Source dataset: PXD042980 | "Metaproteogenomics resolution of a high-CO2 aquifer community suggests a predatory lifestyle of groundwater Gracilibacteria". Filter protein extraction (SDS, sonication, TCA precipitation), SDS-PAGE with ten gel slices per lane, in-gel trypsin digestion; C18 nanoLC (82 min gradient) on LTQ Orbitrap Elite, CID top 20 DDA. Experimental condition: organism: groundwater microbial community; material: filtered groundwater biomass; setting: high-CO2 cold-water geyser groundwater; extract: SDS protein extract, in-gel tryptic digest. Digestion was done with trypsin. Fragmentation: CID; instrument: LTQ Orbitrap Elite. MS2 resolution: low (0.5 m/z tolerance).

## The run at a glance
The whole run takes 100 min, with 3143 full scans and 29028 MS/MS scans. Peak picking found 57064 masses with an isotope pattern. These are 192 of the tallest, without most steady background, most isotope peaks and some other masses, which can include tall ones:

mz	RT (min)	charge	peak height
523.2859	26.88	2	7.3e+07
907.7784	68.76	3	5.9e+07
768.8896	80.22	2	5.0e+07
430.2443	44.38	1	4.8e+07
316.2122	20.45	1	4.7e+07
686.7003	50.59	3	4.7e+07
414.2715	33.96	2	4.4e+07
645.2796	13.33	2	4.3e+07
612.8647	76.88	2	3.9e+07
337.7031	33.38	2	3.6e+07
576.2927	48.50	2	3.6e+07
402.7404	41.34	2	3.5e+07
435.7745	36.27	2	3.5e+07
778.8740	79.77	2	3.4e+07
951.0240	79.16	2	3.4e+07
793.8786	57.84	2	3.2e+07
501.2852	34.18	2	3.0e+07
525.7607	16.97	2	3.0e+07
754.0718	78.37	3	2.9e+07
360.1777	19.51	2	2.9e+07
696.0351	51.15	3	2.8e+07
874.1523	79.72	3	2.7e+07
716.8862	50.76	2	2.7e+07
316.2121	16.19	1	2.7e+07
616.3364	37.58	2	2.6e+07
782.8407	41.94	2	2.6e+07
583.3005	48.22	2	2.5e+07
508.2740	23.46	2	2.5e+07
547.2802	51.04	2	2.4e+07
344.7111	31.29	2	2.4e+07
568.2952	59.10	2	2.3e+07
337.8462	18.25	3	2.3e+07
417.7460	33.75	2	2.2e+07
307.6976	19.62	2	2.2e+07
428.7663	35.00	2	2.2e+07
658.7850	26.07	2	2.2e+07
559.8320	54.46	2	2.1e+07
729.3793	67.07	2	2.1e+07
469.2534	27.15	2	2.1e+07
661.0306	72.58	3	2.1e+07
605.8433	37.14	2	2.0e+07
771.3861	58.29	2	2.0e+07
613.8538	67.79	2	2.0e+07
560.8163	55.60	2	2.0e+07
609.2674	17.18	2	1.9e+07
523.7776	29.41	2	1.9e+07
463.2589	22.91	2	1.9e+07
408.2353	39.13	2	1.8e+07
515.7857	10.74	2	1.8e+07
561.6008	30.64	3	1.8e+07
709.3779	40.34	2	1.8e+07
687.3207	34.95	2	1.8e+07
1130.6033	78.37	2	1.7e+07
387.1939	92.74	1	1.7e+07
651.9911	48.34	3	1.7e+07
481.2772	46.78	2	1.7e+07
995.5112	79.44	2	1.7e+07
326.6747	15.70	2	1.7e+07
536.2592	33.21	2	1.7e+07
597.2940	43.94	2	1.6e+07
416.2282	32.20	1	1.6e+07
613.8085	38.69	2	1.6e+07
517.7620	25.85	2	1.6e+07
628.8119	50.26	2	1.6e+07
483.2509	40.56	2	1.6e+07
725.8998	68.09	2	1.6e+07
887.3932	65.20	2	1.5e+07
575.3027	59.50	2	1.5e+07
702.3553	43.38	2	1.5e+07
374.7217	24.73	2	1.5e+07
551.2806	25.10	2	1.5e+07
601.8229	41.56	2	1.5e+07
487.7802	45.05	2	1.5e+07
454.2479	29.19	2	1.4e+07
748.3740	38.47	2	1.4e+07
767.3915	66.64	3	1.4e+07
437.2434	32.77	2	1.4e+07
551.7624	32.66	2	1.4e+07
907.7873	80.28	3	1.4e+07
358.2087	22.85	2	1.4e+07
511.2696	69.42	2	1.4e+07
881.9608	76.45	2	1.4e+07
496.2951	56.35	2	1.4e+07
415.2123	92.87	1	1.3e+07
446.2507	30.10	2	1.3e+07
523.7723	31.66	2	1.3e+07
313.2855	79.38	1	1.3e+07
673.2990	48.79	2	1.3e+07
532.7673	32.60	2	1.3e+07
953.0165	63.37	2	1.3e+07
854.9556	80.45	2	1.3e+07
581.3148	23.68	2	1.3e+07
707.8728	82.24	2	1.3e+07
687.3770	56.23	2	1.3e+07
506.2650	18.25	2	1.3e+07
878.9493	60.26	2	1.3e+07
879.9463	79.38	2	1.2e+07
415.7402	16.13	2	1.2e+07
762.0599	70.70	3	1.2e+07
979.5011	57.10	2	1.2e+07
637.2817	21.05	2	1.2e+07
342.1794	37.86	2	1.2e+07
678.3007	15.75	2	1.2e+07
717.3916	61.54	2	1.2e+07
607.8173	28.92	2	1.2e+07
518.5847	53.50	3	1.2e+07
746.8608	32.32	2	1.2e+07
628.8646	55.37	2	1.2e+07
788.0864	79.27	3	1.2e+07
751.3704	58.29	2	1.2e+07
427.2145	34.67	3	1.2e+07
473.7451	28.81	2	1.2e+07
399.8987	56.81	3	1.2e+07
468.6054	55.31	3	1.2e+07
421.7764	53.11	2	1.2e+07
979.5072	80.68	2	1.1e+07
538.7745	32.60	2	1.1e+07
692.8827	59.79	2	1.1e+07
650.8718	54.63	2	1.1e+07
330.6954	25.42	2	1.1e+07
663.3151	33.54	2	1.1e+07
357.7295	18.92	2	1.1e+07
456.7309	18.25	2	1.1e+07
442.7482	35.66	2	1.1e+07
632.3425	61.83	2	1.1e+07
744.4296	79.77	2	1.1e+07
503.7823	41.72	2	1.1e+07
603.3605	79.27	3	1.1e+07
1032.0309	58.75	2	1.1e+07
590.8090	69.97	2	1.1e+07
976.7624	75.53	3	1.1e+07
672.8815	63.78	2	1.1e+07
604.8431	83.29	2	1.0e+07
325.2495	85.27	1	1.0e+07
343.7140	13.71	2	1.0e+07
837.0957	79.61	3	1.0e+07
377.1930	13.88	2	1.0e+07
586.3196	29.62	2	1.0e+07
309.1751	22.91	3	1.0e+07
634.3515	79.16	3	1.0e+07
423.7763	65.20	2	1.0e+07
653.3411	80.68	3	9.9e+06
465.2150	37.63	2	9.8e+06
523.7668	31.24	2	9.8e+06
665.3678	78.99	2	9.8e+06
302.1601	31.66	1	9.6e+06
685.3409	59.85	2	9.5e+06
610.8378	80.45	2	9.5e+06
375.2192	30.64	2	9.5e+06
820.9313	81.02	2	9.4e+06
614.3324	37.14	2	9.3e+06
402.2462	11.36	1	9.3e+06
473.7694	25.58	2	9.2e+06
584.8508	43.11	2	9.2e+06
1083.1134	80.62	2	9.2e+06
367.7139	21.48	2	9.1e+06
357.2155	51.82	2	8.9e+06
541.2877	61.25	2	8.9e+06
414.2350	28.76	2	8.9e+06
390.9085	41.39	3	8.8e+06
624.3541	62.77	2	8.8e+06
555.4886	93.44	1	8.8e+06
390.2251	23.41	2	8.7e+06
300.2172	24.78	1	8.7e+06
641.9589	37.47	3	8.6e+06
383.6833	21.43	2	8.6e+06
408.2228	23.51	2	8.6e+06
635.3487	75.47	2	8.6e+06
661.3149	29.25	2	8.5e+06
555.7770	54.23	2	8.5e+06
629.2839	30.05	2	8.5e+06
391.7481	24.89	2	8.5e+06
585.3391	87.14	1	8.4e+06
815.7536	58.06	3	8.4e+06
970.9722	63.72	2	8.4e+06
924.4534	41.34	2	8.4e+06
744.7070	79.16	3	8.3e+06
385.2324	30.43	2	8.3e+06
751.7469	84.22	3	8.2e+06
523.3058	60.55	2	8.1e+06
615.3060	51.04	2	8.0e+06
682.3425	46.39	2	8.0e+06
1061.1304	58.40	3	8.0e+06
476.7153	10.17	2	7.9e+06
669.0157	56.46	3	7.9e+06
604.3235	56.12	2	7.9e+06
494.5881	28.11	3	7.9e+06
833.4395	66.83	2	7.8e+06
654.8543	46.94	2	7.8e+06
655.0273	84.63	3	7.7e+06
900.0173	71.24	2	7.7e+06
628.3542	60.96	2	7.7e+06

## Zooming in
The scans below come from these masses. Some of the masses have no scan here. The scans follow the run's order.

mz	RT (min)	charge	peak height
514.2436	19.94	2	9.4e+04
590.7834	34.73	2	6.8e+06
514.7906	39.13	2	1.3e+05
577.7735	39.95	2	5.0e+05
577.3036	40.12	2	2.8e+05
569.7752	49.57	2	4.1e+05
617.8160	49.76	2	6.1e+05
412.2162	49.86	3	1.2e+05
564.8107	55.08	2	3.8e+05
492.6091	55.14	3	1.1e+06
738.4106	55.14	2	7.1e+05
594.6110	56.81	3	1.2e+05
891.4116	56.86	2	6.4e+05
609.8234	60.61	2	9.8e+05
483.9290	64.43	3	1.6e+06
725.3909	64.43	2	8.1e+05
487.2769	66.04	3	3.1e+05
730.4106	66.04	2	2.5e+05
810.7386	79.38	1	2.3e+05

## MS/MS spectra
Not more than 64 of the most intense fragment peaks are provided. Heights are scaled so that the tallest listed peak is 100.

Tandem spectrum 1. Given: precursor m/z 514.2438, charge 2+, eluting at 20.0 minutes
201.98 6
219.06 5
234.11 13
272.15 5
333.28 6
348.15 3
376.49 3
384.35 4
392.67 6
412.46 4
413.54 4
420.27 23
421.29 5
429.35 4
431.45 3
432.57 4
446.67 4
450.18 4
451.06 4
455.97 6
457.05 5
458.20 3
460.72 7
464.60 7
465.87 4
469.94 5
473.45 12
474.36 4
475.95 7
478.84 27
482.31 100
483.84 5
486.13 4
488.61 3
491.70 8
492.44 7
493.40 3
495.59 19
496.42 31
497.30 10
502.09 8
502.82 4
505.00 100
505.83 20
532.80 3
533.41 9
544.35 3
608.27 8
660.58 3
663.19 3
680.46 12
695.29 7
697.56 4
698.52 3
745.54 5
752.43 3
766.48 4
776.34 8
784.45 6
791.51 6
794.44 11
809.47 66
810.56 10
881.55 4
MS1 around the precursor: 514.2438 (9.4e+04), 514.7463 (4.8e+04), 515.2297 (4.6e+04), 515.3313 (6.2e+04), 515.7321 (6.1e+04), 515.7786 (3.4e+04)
Explained peaks:
| m/z | ion |
|---|---|
| 219.06 | b2 |
| 234.11 | y2 |
| 333.28 | y3 |
| 348.15 | b3 |
| 420.27 | y4 |
| 421.29 | y4 M+1 |
| 478.84 | y8²⁺ |
| 505.00 | p-H2O²⁺ |
| 533.41 | y5 |
| 608.27 | b5 |
| 680.46 | y6 |
| 695.29 | b6 |
| 776.34 | b7-H2O |
| 791.51 | y7-H2O |
| 794.44 | b7 |
| 809.47 | y7 |
| 810.56 | y7 M+1 |
| 881.55 | b8 |
Plausible peptides:
* AM(ox)EM(ox)ISVSK (secure, 99%)

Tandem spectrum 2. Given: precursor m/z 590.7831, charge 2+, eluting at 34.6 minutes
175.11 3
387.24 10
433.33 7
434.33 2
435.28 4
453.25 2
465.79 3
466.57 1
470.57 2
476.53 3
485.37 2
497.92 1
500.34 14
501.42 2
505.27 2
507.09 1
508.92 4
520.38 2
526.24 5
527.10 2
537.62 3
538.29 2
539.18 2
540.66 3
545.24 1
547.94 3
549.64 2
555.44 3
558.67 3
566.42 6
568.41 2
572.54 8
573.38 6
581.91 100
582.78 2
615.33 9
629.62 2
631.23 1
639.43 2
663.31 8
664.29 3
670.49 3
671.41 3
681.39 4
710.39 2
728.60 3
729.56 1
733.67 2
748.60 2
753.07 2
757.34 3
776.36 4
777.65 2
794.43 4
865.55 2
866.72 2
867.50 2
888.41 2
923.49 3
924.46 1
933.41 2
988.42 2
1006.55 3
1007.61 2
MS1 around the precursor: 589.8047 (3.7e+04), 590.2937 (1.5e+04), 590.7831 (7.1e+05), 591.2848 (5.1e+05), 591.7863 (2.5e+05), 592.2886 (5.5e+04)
Explained peaks: no assignments
Plausible peptides: unknown

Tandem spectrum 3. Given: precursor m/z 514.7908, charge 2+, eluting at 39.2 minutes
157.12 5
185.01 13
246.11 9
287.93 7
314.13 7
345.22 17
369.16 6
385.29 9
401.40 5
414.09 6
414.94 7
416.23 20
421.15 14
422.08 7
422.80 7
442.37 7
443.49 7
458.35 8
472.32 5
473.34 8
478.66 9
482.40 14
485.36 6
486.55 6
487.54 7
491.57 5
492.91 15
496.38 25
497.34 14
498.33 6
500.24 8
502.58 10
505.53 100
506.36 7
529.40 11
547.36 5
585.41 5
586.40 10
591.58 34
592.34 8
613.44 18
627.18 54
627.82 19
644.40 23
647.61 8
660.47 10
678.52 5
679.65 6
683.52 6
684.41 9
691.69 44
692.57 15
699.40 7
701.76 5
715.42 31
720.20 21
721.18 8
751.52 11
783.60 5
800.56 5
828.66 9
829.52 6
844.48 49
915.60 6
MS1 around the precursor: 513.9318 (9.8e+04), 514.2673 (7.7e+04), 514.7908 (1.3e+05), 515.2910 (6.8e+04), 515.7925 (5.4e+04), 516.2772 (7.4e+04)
Explained peaks:
| m/z | ion |
|---|---|
| 185.01 | b2 |
| 246.11 | y2 |
| 314.13 | b3 |
| 345.22 | y3 |
| 385.29 | b4 |
| 416.23 | y4 |
| 422.80 | y8²⁺ |
| 458.35 | y9²⁺ |
| 500.24 | b5 |
| 505.53 | p-H2O²⁺ |
| 529.40 | y5 |
| 613.44 | b6 |
| 644.40 | y6 |
| 684.41 | b7 |
| 715.42 | y7 |
| 844.48 | y8 |
| 915.60 | y9 |
Plausible peptides:
* LAEADLAVAR (secure, 99%)

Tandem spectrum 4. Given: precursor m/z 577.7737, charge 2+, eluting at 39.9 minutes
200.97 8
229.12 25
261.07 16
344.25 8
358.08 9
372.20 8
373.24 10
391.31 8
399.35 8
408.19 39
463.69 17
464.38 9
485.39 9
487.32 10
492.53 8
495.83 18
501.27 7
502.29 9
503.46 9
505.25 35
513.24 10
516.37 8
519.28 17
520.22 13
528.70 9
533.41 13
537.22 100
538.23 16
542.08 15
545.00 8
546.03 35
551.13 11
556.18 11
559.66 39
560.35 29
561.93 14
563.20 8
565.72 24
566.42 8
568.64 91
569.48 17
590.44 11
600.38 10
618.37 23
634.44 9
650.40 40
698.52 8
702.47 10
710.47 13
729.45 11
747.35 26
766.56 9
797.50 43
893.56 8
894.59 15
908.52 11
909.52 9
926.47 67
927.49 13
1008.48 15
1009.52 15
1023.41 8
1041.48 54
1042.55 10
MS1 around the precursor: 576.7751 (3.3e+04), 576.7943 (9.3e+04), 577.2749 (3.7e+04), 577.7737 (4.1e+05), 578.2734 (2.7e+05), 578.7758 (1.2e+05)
Explained peaks:
| m/z | ion |
|---|---|
| 229.12 | b2 |
| 261.07 | y2 |
| 358.08 | b3 |
| 399.35 | y6²⁺ |
| 408.19 | y3 |
| 487.32 | b4-H2O |
| 505.25 | b4 |
| 519.28 | y4-H2O |
| 537.22 | y4 |
| 538.23 | y4 M+1 |
| 568.64 | p-H2O²⁺ |
| 600.38 | b5-H2O |
| 618.37 | b5 |
| 650.40 | y5 |
| 729.45 | b6-H2O |
| 747.35 | b6 |
| 797.50 | y6 |
| 926.47 | y7 |
| 927.49 | y7 M+1 |
| 1008.48 | b8 |
| 1023.41 | y8-H2O |
| 1041.48 | y8 |
| 1042.55 | y8 M+1 |
Plausible peptides:
* IDEM(ox)IEFNK (secure, 99%)

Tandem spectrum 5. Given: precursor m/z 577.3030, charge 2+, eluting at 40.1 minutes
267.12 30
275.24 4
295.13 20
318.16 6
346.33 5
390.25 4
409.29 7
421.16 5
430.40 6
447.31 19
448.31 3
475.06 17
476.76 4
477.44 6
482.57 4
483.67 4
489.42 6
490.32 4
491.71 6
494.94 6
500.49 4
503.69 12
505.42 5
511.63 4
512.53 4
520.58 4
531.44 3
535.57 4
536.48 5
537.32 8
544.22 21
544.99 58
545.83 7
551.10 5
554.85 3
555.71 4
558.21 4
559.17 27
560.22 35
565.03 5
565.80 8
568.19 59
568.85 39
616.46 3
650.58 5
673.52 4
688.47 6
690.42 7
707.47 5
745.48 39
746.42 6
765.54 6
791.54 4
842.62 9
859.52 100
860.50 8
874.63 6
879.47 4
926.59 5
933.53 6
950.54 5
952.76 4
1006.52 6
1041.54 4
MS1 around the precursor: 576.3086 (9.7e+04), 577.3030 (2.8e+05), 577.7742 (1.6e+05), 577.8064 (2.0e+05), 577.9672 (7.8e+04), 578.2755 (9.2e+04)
Explained peaks:
| m/z | ion |
|---|---|
| 267.12 | a2 |
| 275.24 | y3 |
| 295.13 | b2 |
| 346.33 | y4 |
| 409.29 | b3 |
| 447.31 | y5 |
| 503.69 | y10²⁺ |
| 560.22 | y6 |
| 568.19 | p-H2O²⁺ |
| 688.47 | y7 |
| 690.42 | b6-NH3 |
| 707.47 | b6 |
| 745.48 | y8 |
| 746.42 | y8 M+1 |
| 842.62 | y9-NH3 |
| 859.52 | y9 |
| 860.50 | y9 M+1 |
| 879.47 | b8 |
| 933.53 | b9-NH3 |
| 950.54 | b9 |
| 1006.52 | y10 |
Plausible peptides:
* FFNGQITAAGK (secure, 99%)

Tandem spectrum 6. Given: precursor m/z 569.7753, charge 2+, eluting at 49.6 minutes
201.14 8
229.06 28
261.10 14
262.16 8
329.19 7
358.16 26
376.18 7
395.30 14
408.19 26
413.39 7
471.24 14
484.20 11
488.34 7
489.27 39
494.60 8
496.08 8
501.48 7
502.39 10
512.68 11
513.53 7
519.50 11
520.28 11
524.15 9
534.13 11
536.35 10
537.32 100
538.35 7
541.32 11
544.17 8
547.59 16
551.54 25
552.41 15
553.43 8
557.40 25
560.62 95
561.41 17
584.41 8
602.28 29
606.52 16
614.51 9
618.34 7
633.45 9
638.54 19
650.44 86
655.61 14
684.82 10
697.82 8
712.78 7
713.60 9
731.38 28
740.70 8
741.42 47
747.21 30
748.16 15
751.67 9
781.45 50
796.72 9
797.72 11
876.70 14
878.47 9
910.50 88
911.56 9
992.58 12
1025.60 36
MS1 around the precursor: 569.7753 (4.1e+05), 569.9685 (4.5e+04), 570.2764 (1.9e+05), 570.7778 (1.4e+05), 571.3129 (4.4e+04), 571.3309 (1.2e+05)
Against scan 4, this peptide measures about 16.00 Da lighter. Shared peaks include scan 4's b2, b3, y2, y3, y4 and y5. Moved by the same mass: that scan's b4 to 489.27, b5 to 602.28, b6 to 731.38, b8 to 992.58, y6 to 781.45.
Explained peaks:
| m/z | ion |
|---|---|
| 201.14 | a2 |
| 229.06 | b2 |
| 261.10 | y2 |
| 358.16 | b3 |
| 408.19 | y3 |
| 471.24 | b4-H2O |
| 489.27 | b4 |
| 520.28 | y4-NH3 |
| 537.32 | y4 |
| 538.35 | y4 M+1 |
| 560.62 | p-H2O²⁺ |
| 584.41 | b5-H2O |
| 602.28 | b5 |
| 650.44 | y5 |
| 731.38 | b6 |
| 781.45 | y6 |
| 878.47 | b7 |
| 910.50 | y7 |
| 911.56 | y7 M+1 |
| 992.58 | b8 |
| 1025.60 | y8 |
Plausible peptides:
* IDEMIEFNK (secure, 99%)

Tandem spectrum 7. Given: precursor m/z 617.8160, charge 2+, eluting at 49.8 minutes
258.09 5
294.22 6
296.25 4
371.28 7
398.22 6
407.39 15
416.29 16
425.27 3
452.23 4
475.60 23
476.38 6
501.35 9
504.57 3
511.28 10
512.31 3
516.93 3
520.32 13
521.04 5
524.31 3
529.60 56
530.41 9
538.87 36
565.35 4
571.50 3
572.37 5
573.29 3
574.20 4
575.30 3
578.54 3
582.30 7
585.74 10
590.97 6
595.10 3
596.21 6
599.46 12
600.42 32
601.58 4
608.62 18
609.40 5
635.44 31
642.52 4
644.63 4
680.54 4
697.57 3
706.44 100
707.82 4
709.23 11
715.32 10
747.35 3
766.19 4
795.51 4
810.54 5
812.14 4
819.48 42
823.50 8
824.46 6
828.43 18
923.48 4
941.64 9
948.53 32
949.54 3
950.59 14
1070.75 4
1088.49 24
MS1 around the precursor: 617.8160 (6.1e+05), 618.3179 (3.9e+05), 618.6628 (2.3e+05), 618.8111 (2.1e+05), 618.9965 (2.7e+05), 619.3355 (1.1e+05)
Explained peaks:
| m/z | ion |
|---|---|
| 294.22 | y2 |
| 398.22 | b4-H2O |
| 407.39 | y3 |
| 416.29 | b4 |
| 501.35 | a5 |
| 511.28 | b5-H2O |
| 520.32 | y4 |
| 538.87 | y9²⁺ |
| 572.37 | a6 |
| 582.30 | b6-H2O |
| 600.42 | b6 |
| 601.58 | b6 M+1 |
| 635.44 | y5 |
| 706.44 | y6 |
| 715.32 | b7 |
| 810.54 | b8-H2O |
| 819.48 | y7 |
| 828.43 | b8 |
| 923.48 | b9-H2O |
| 941.64 | b9 |
| 948.53 | y8 |
| 949.54 | y8 M+1 |
| 1088.49 | b10 |
Plausible peptides:
* SAQELADIIM(ox)K (probable, 90%)

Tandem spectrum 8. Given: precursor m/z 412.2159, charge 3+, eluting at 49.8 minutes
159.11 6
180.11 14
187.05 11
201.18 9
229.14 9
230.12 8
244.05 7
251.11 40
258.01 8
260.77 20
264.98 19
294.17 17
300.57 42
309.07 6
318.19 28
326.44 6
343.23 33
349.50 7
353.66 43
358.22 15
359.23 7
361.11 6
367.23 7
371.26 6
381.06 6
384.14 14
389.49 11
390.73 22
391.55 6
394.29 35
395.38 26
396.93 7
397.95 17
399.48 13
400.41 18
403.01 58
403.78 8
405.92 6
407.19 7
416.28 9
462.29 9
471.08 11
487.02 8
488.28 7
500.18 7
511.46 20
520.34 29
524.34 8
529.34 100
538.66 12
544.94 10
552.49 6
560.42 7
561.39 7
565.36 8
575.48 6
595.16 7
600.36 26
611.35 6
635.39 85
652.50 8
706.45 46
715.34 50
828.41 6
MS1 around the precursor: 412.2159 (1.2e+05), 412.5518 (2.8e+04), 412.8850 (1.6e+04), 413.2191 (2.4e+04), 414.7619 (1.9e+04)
The same neutral mass as scan 7, at another charge and at about the same time. Recurring here: that scan's b6, b7, b8, y2, y3, y4, y5 and y6.
Explained peaks:
| m/z | ion |
|---|---|
| 159.11 | b2 |
| 260.77 | y4²⁺ |
| 294.17 | y2 |
| 300.57 | b6²⁺ |
| 318.19 | y5²⁺ |
| 353.66 | y6²⁺ |
| 358.22 | b7²⁺ |
| 407.19 | y3 |
| 416.28 | b4 |
| 462.29 | b9-H2O²⁺ |
| 520.34 | y4 |
| 529.34 | b5 |
| 544.94 | b10²⁺ |
| 600.36 | b6 |
| 635.39 | y5 |
| 706.45 | y6 |
| 715.34 | b7 |
| 828.41 | b8 |
Plausible peptides:
* SAQELADIIM(ox)K (secure, 99%)

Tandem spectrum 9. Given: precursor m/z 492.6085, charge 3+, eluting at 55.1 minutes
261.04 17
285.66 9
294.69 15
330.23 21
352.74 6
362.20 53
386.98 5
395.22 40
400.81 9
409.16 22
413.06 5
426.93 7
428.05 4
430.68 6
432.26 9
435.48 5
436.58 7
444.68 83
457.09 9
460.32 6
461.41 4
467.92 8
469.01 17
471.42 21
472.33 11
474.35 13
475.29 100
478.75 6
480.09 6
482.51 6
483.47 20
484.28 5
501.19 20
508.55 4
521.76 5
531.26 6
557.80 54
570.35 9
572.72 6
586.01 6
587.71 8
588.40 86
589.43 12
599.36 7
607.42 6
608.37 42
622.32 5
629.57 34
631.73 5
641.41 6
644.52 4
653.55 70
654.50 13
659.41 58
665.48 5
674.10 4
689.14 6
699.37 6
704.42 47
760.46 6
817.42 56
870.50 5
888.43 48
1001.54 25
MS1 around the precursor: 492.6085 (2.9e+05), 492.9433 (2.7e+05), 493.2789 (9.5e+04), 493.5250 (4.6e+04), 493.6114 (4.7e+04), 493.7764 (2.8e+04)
Explained peaks:
| m/z | ion |
|---|---|
| 261.04 | y3 |
| 294.69 | y6²⁺ |
| 330.23 | y7²⁺ |
| 352.74 | b6²⁺ |
| 362.20 | y4 |
| 386.98 | y8²⁺ |
| 409.16 | b7²⁺ |
| 432.26 | a4 |
| 444.68 | b8²⁺ or y9²⁺ |
| 460.32 | b4 |
| 475.29 | y5 |
| 501.19 | b9²⁺ |
| 557.80 | b10²⁺ |
| 570.35 | y6-H2O |
| 588.40 | y6 |
| 589.43 | y6 M+1 |
| 608.37 | b11²⁺ |
| 641.41 | y7-H2O |
| 659.41 | y7 |
| 704.42 | b6 |
| 817.42 | b7 |
| 888.43 | b8 |
| 1001.54 | b9 |
Plausible peptides:
* KAM(ox)LEDLAILTGGK (uncertain, 50%)
* KAM(ox)LEDIAILTGGK (uncertain, 50%)
Leucine and isoleucine cannot be told apart here.

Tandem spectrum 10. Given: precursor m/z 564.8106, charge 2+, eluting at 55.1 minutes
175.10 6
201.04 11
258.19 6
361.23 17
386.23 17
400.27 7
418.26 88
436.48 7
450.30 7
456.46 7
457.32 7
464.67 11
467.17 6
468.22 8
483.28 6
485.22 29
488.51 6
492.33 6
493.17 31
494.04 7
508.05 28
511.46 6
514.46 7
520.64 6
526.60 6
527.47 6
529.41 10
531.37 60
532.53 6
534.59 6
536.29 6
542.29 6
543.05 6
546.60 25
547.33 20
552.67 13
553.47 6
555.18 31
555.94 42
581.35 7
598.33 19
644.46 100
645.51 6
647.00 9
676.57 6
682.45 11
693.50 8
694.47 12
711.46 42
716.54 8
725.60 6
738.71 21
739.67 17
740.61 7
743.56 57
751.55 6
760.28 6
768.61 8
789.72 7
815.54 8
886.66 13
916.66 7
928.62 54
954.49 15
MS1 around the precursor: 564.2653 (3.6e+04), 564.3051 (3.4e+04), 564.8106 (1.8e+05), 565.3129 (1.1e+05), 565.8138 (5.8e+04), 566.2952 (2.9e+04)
Explained peaks:
| m/z | ion |
|---|---|
| 175.10 | y1 |
| 201.04 | b2 |
| 258.19 | b3 |
| 361.23 | y2 |
| 386.23 | b4 |
| 400.27 | y3-H2O |
| 418.26 | y3 |
| 436.48 | y7²⁺ |
| 457.32 | a5 |
| 467.17 | b5-H2O |
| 468.22 | b5-NH3 |
| 485.22 | b5 |
| 529.41 | y9²⁺ |
| 531.37 | y4 |
| 532.53 | y4 M+1 |
| 555.94 | p-H2O²⁺ |
| 581.35 | b6-NH3 |
| 598.33 | b6 |
| 644.46 | y5 |
| 645.51 | y5 M+1 |
| 693.50 | b7-H2O |
| 694.47 | b7-NH3 |
| 711.46 | b7 |
| 743.56 | y6 |
| 768.61 | b8 |
| 928.62 | y8 |
| 954.49 | b9 |
Plausible peptides:
* AEGQVLLGWR (secure, 99%)

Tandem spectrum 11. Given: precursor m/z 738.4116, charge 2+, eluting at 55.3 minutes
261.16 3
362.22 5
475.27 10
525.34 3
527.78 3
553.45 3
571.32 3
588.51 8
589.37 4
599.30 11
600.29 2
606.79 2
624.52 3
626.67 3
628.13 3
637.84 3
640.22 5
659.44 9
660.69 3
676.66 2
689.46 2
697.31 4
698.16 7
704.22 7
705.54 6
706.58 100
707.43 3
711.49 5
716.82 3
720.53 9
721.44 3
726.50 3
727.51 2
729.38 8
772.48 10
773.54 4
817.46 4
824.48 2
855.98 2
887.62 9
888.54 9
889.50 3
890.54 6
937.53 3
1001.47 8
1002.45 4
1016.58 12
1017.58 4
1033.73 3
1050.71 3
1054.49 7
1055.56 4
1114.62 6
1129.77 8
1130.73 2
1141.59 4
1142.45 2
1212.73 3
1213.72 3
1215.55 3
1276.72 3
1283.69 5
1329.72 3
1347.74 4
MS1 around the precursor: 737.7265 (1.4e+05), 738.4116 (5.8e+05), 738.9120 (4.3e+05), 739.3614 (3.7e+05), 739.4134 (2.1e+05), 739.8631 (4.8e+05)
Explained peaks:
| m/z | ion |
|---|---|
| 261.16 | y3 |
| 362.22 | y4 |
| 475.27 | y5 |
| 588.51 | y6 |
| 599.30 | b11-H2O²⁺ |
| 659.44 | y7 |
| 704.22 | b6 |
| 729.38 | p-H2O²⁺ |
| 772.48 | y8 |
| 773.54 | y8 M+1 |
| 817.46 | b7 |
| 887.62 | y9 |
| 1001.47 | b9 |
| 1002.45 | b9 M+1 |
| 1016.58 | y10 |
| 1017.58 | y10 M+1 |
| 1114.62 | b10 |
| 1129.77 | y11 |
| 1130.73 | y11 M+1 |
| 1215.55 | b11 |
| 1276.72 | y12 |
| 1347.74 | y13 |
Plausible peptides:
* KAM(ox)LEDLAILTGGK (uncertain, 50%)
* KAM(ox)LEDIAILTGGK (uncertain, 50%)
Leucine and isoleucine cannot be told apart here.

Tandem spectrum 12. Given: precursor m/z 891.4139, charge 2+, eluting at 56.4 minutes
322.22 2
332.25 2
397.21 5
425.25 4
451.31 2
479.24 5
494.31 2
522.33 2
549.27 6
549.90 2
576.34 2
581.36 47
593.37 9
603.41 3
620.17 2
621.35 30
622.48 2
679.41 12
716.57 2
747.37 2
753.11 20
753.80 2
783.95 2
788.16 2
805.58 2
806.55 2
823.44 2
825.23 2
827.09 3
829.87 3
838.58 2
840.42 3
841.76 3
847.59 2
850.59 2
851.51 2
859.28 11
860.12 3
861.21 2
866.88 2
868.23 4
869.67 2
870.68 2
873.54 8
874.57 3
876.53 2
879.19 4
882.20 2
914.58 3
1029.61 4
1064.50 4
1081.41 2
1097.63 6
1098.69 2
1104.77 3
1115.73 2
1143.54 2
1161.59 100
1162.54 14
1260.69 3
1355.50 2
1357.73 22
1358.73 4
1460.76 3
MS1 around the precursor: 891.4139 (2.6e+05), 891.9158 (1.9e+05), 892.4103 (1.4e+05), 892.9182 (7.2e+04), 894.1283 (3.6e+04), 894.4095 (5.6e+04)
Explained peaks:
| m/z | ion |
|---|---|
| 322.22 | y2 |
| 397.21 | a4 |
| 425.25 | b4 |
| 522.33 | b5 |
| 581.36 | y10²⁺ |
| 593.37 | a6 |
| 603.41 | b6-H2O |
| 621.35 | b6 |
| 622.48 | b6 M+1 |
| 679.41 | y12²⁺ |
| 753.11 | y13²⁺ |
| 914.58 | b9 |
| 1029.61 | b10 |
| 1064.50 | y9 |
| 1143.54 | y10-H2O |
| 1161.59 | y10 |
| 1162.54 | y10 M+1 |
| 1260.69 | y11 |
| 1357.73 | y12 |
| 1358.73 | y12 M+1 |
| 1460.76 | b14 |
Plausible peptides:
* GGYFPVPPVDSTQDM(ox)R (probable, 90%)

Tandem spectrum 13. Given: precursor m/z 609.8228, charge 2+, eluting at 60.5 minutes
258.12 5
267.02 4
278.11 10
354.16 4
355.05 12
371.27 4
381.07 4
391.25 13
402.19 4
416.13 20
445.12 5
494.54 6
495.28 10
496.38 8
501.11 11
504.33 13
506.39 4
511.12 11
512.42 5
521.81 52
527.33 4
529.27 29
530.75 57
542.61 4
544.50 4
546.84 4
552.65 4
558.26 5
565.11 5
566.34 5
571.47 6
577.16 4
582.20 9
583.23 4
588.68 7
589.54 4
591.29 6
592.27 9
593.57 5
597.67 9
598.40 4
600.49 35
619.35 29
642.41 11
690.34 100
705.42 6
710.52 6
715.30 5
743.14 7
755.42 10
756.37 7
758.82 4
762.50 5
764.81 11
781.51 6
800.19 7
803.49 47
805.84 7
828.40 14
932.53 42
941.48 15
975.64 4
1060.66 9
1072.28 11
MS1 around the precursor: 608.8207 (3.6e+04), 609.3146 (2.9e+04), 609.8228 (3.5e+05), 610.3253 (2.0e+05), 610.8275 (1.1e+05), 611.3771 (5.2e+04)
Against scan 7, this peptide measures about 15.99 Da lighter. The peaks in common include that scan's b4, b7, b8 and b9. Moved by the same mass: scan 7's y2 to 278.11, y3 to 391.25, y4 to 504.33, y5 to 619.35, y6 to 690.34.
Explained peaks:
| m/z | ion |
|---|---|
| 278.11 | y2 |
| 391.25 | y3 |
| 416.13 | b4 |
| 504.33 | y4 |
| 521.81 | y9-H2O²⁺ |
| 529.27 | b5 |
| 530.75 | y9²⁺ |
| 582.20 | b6-H2O |
| 619.35 | y5 |
| 690.34 | y6 |
| 715.30 | b7 |
| 803.49 | y7 |
| 828.40 | b8 |
| 932.53 | y8 |
| 941.48 | b9 |
| 1060.66 | y9 |
Plausible peptides:
* SAQELADIIMK (secure, 99%)

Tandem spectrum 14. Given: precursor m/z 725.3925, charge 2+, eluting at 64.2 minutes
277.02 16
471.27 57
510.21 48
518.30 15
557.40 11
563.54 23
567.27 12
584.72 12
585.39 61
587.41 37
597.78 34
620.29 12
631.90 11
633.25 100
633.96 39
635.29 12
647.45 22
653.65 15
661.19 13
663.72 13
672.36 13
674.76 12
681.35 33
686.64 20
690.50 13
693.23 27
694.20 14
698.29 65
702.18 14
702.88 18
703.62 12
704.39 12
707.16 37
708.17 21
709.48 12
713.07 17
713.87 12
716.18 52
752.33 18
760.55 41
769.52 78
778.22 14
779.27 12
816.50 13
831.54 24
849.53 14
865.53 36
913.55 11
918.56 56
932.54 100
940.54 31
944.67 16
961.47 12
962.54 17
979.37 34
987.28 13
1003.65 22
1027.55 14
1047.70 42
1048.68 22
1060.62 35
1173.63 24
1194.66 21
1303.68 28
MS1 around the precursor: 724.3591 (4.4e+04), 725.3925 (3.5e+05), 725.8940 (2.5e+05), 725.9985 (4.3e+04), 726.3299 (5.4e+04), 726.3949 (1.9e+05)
Explained peaks:
| m/z | ion |
|---|---|
| 277.02 | b2 |
| 471.27 | y4 |
| 518.30 | b5 |
| 567.27 | y5-H2O |
| 585.39 | y5 |
| 587.41 | y11²⁺ |
| 681.35 | b6 |
| 698.29 | y6 |
| 716.18 | p-H2O²⁺ |
| 752.33 | b7 |
| 769.52 | y7 |
| 865.53 | b8 |
| 932.54 | y8 |
| 961.47 | b9-H2O |
| 962.54 | b9-NH3 |
| 979.37 | b9 |
| 1003.65 | y9 |
| 1060.62 | y10 |
| 1173.63 | y11 |
| 1303.68 | b12 |
Plausible peptides:
* FELGAYALNPNIK (secure, 99%)

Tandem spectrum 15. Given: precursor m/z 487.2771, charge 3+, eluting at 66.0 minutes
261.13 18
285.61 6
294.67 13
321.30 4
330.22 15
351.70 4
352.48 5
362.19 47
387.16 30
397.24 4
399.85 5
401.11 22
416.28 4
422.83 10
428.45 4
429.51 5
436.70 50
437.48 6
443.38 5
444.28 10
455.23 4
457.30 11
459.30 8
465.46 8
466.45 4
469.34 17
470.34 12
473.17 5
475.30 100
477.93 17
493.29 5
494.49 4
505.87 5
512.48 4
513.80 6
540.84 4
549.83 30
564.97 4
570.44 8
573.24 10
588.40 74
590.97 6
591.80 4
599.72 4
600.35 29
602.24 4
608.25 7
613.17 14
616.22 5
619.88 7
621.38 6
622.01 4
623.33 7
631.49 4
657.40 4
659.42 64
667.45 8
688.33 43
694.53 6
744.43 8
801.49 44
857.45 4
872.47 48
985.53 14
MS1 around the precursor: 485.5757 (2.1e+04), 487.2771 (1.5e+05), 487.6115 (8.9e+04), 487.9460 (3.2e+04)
Explained peaks:
| m/z | ion |
|---|---|
| 261.13 | y3 |
| 294.67 | y6²⁺ |
| 330.22 | y7²⁺ |
| 362.19 | y4 |
| 387.16 | y8²⁺ |
| 401.11 | b7²⁺ |
| 436.70 | b8²⁺ |
| 444.28 | b4 or y9²⁺ |
| 457.30 | y5-H2O |
| 475.30 | y5 |
| 493.29 | b9²⁺ |
| 549.83 | b10²⁺ |
| 570.44 | y6-H2O |
| 573.24 | b5 |
| 588.40 | y6 |
| 600.35 | b11²⁺ |
| 659.42 | y7 |
| 688.33 | b6 |
| 801.49 | b7 |
| 872.47 | b8 |
| 985.53 | b9 |
Plausible peptides:
* KAMLEDLAILTGGK (uncertain, 50%)
* KAMLEDIAILTGGK (uncertain, 50%)
Leucine and isoleucine cannot be told apart here.

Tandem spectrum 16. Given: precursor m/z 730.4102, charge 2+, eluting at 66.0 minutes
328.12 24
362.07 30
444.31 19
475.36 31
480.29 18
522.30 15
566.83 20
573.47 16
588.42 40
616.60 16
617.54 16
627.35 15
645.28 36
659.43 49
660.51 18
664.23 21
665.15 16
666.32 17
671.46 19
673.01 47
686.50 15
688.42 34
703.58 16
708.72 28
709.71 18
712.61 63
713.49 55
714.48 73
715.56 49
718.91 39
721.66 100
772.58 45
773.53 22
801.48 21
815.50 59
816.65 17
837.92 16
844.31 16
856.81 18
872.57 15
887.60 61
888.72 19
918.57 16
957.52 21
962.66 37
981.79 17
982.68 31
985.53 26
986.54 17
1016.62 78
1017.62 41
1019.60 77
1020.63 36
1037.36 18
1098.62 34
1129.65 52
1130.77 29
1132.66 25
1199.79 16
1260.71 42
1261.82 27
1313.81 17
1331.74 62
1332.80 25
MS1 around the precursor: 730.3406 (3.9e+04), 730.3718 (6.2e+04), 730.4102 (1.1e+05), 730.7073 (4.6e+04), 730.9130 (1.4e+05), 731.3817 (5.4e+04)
Explained peaks:
| m/z | ion |
|---|---|
| 444.31 | b4 |
| 475.36 | y5 |
| 573.47 | b5 |
| 588.42 | y6 |
| 659.43 | y7 |
| 660.51 | y7 M+1 |
| 666.32 | y13²⁺ |
| 671.46 | b6-NH3 |
| 688.42 | b6 |
| 721.66 | p-H2O²⁺ |
| 772.58 | y8 |
| 773.53 | y8 M+1 |
| 801.48 | b7 |
| 872.57 | b8 |
| 887.60 | y9 |
| 888.72 | y9 M+1 |
| 985.53 | b9 |
| 986.54 | b9 M+1 |
| 1016.62 | y10 |
| 1017.62 | y10 M+1 |
| 1098.62 | b10 |
| 1129.65 | y11 |
| 1130.77 | y11 M+1 |
| 1199.79 | b11 |
| 1260.71 | y12 |
| 1261.82 | y12 M+1 |
| 1313.81 | b13 |
| 1331.74 | y13 |
| 1332.80 | y13 M+1 |
Plausible peptides:
* KAMLEDLAILTGGK (uncertain, 50%)
* KAMLEDIAILTGGK (uncertain, 50%)
Leucine and isoleucine cannot be told apart here.

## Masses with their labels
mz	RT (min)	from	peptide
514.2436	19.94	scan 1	AM(ox)EM(ox)ISVSK
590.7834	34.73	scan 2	no label
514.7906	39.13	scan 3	LAEADLAVAR
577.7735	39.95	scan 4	IDEM(ox)IEFNK
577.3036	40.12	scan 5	FFNGQITAAGK
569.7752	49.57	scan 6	IDEMIEFNK
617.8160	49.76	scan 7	SAQELADIIM(ox)K
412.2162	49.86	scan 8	SAQELADIIM(ox)K
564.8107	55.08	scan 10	AEGQVLLGWR
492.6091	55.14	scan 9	KAM(ox)LEDLAILTGGK (I or L uncertain)
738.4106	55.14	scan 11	KAM(ox)LEDLAILTGGK (I or L uncertain)
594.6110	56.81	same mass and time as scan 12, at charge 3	GGYFPVPPVDSTQDM(ox)R
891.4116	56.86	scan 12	GGYFPVPPVDSTQDM(ox)R
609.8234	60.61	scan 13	SAQELADIIMK
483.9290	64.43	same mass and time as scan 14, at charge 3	FELGAYALNPNIK
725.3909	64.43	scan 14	FELGAYALNPNIK
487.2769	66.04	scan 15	KAMLEDLAILTGGK (I or L uncertain)
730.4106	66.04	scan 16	KAMLEDLAILTGGK (I or L uncertain)
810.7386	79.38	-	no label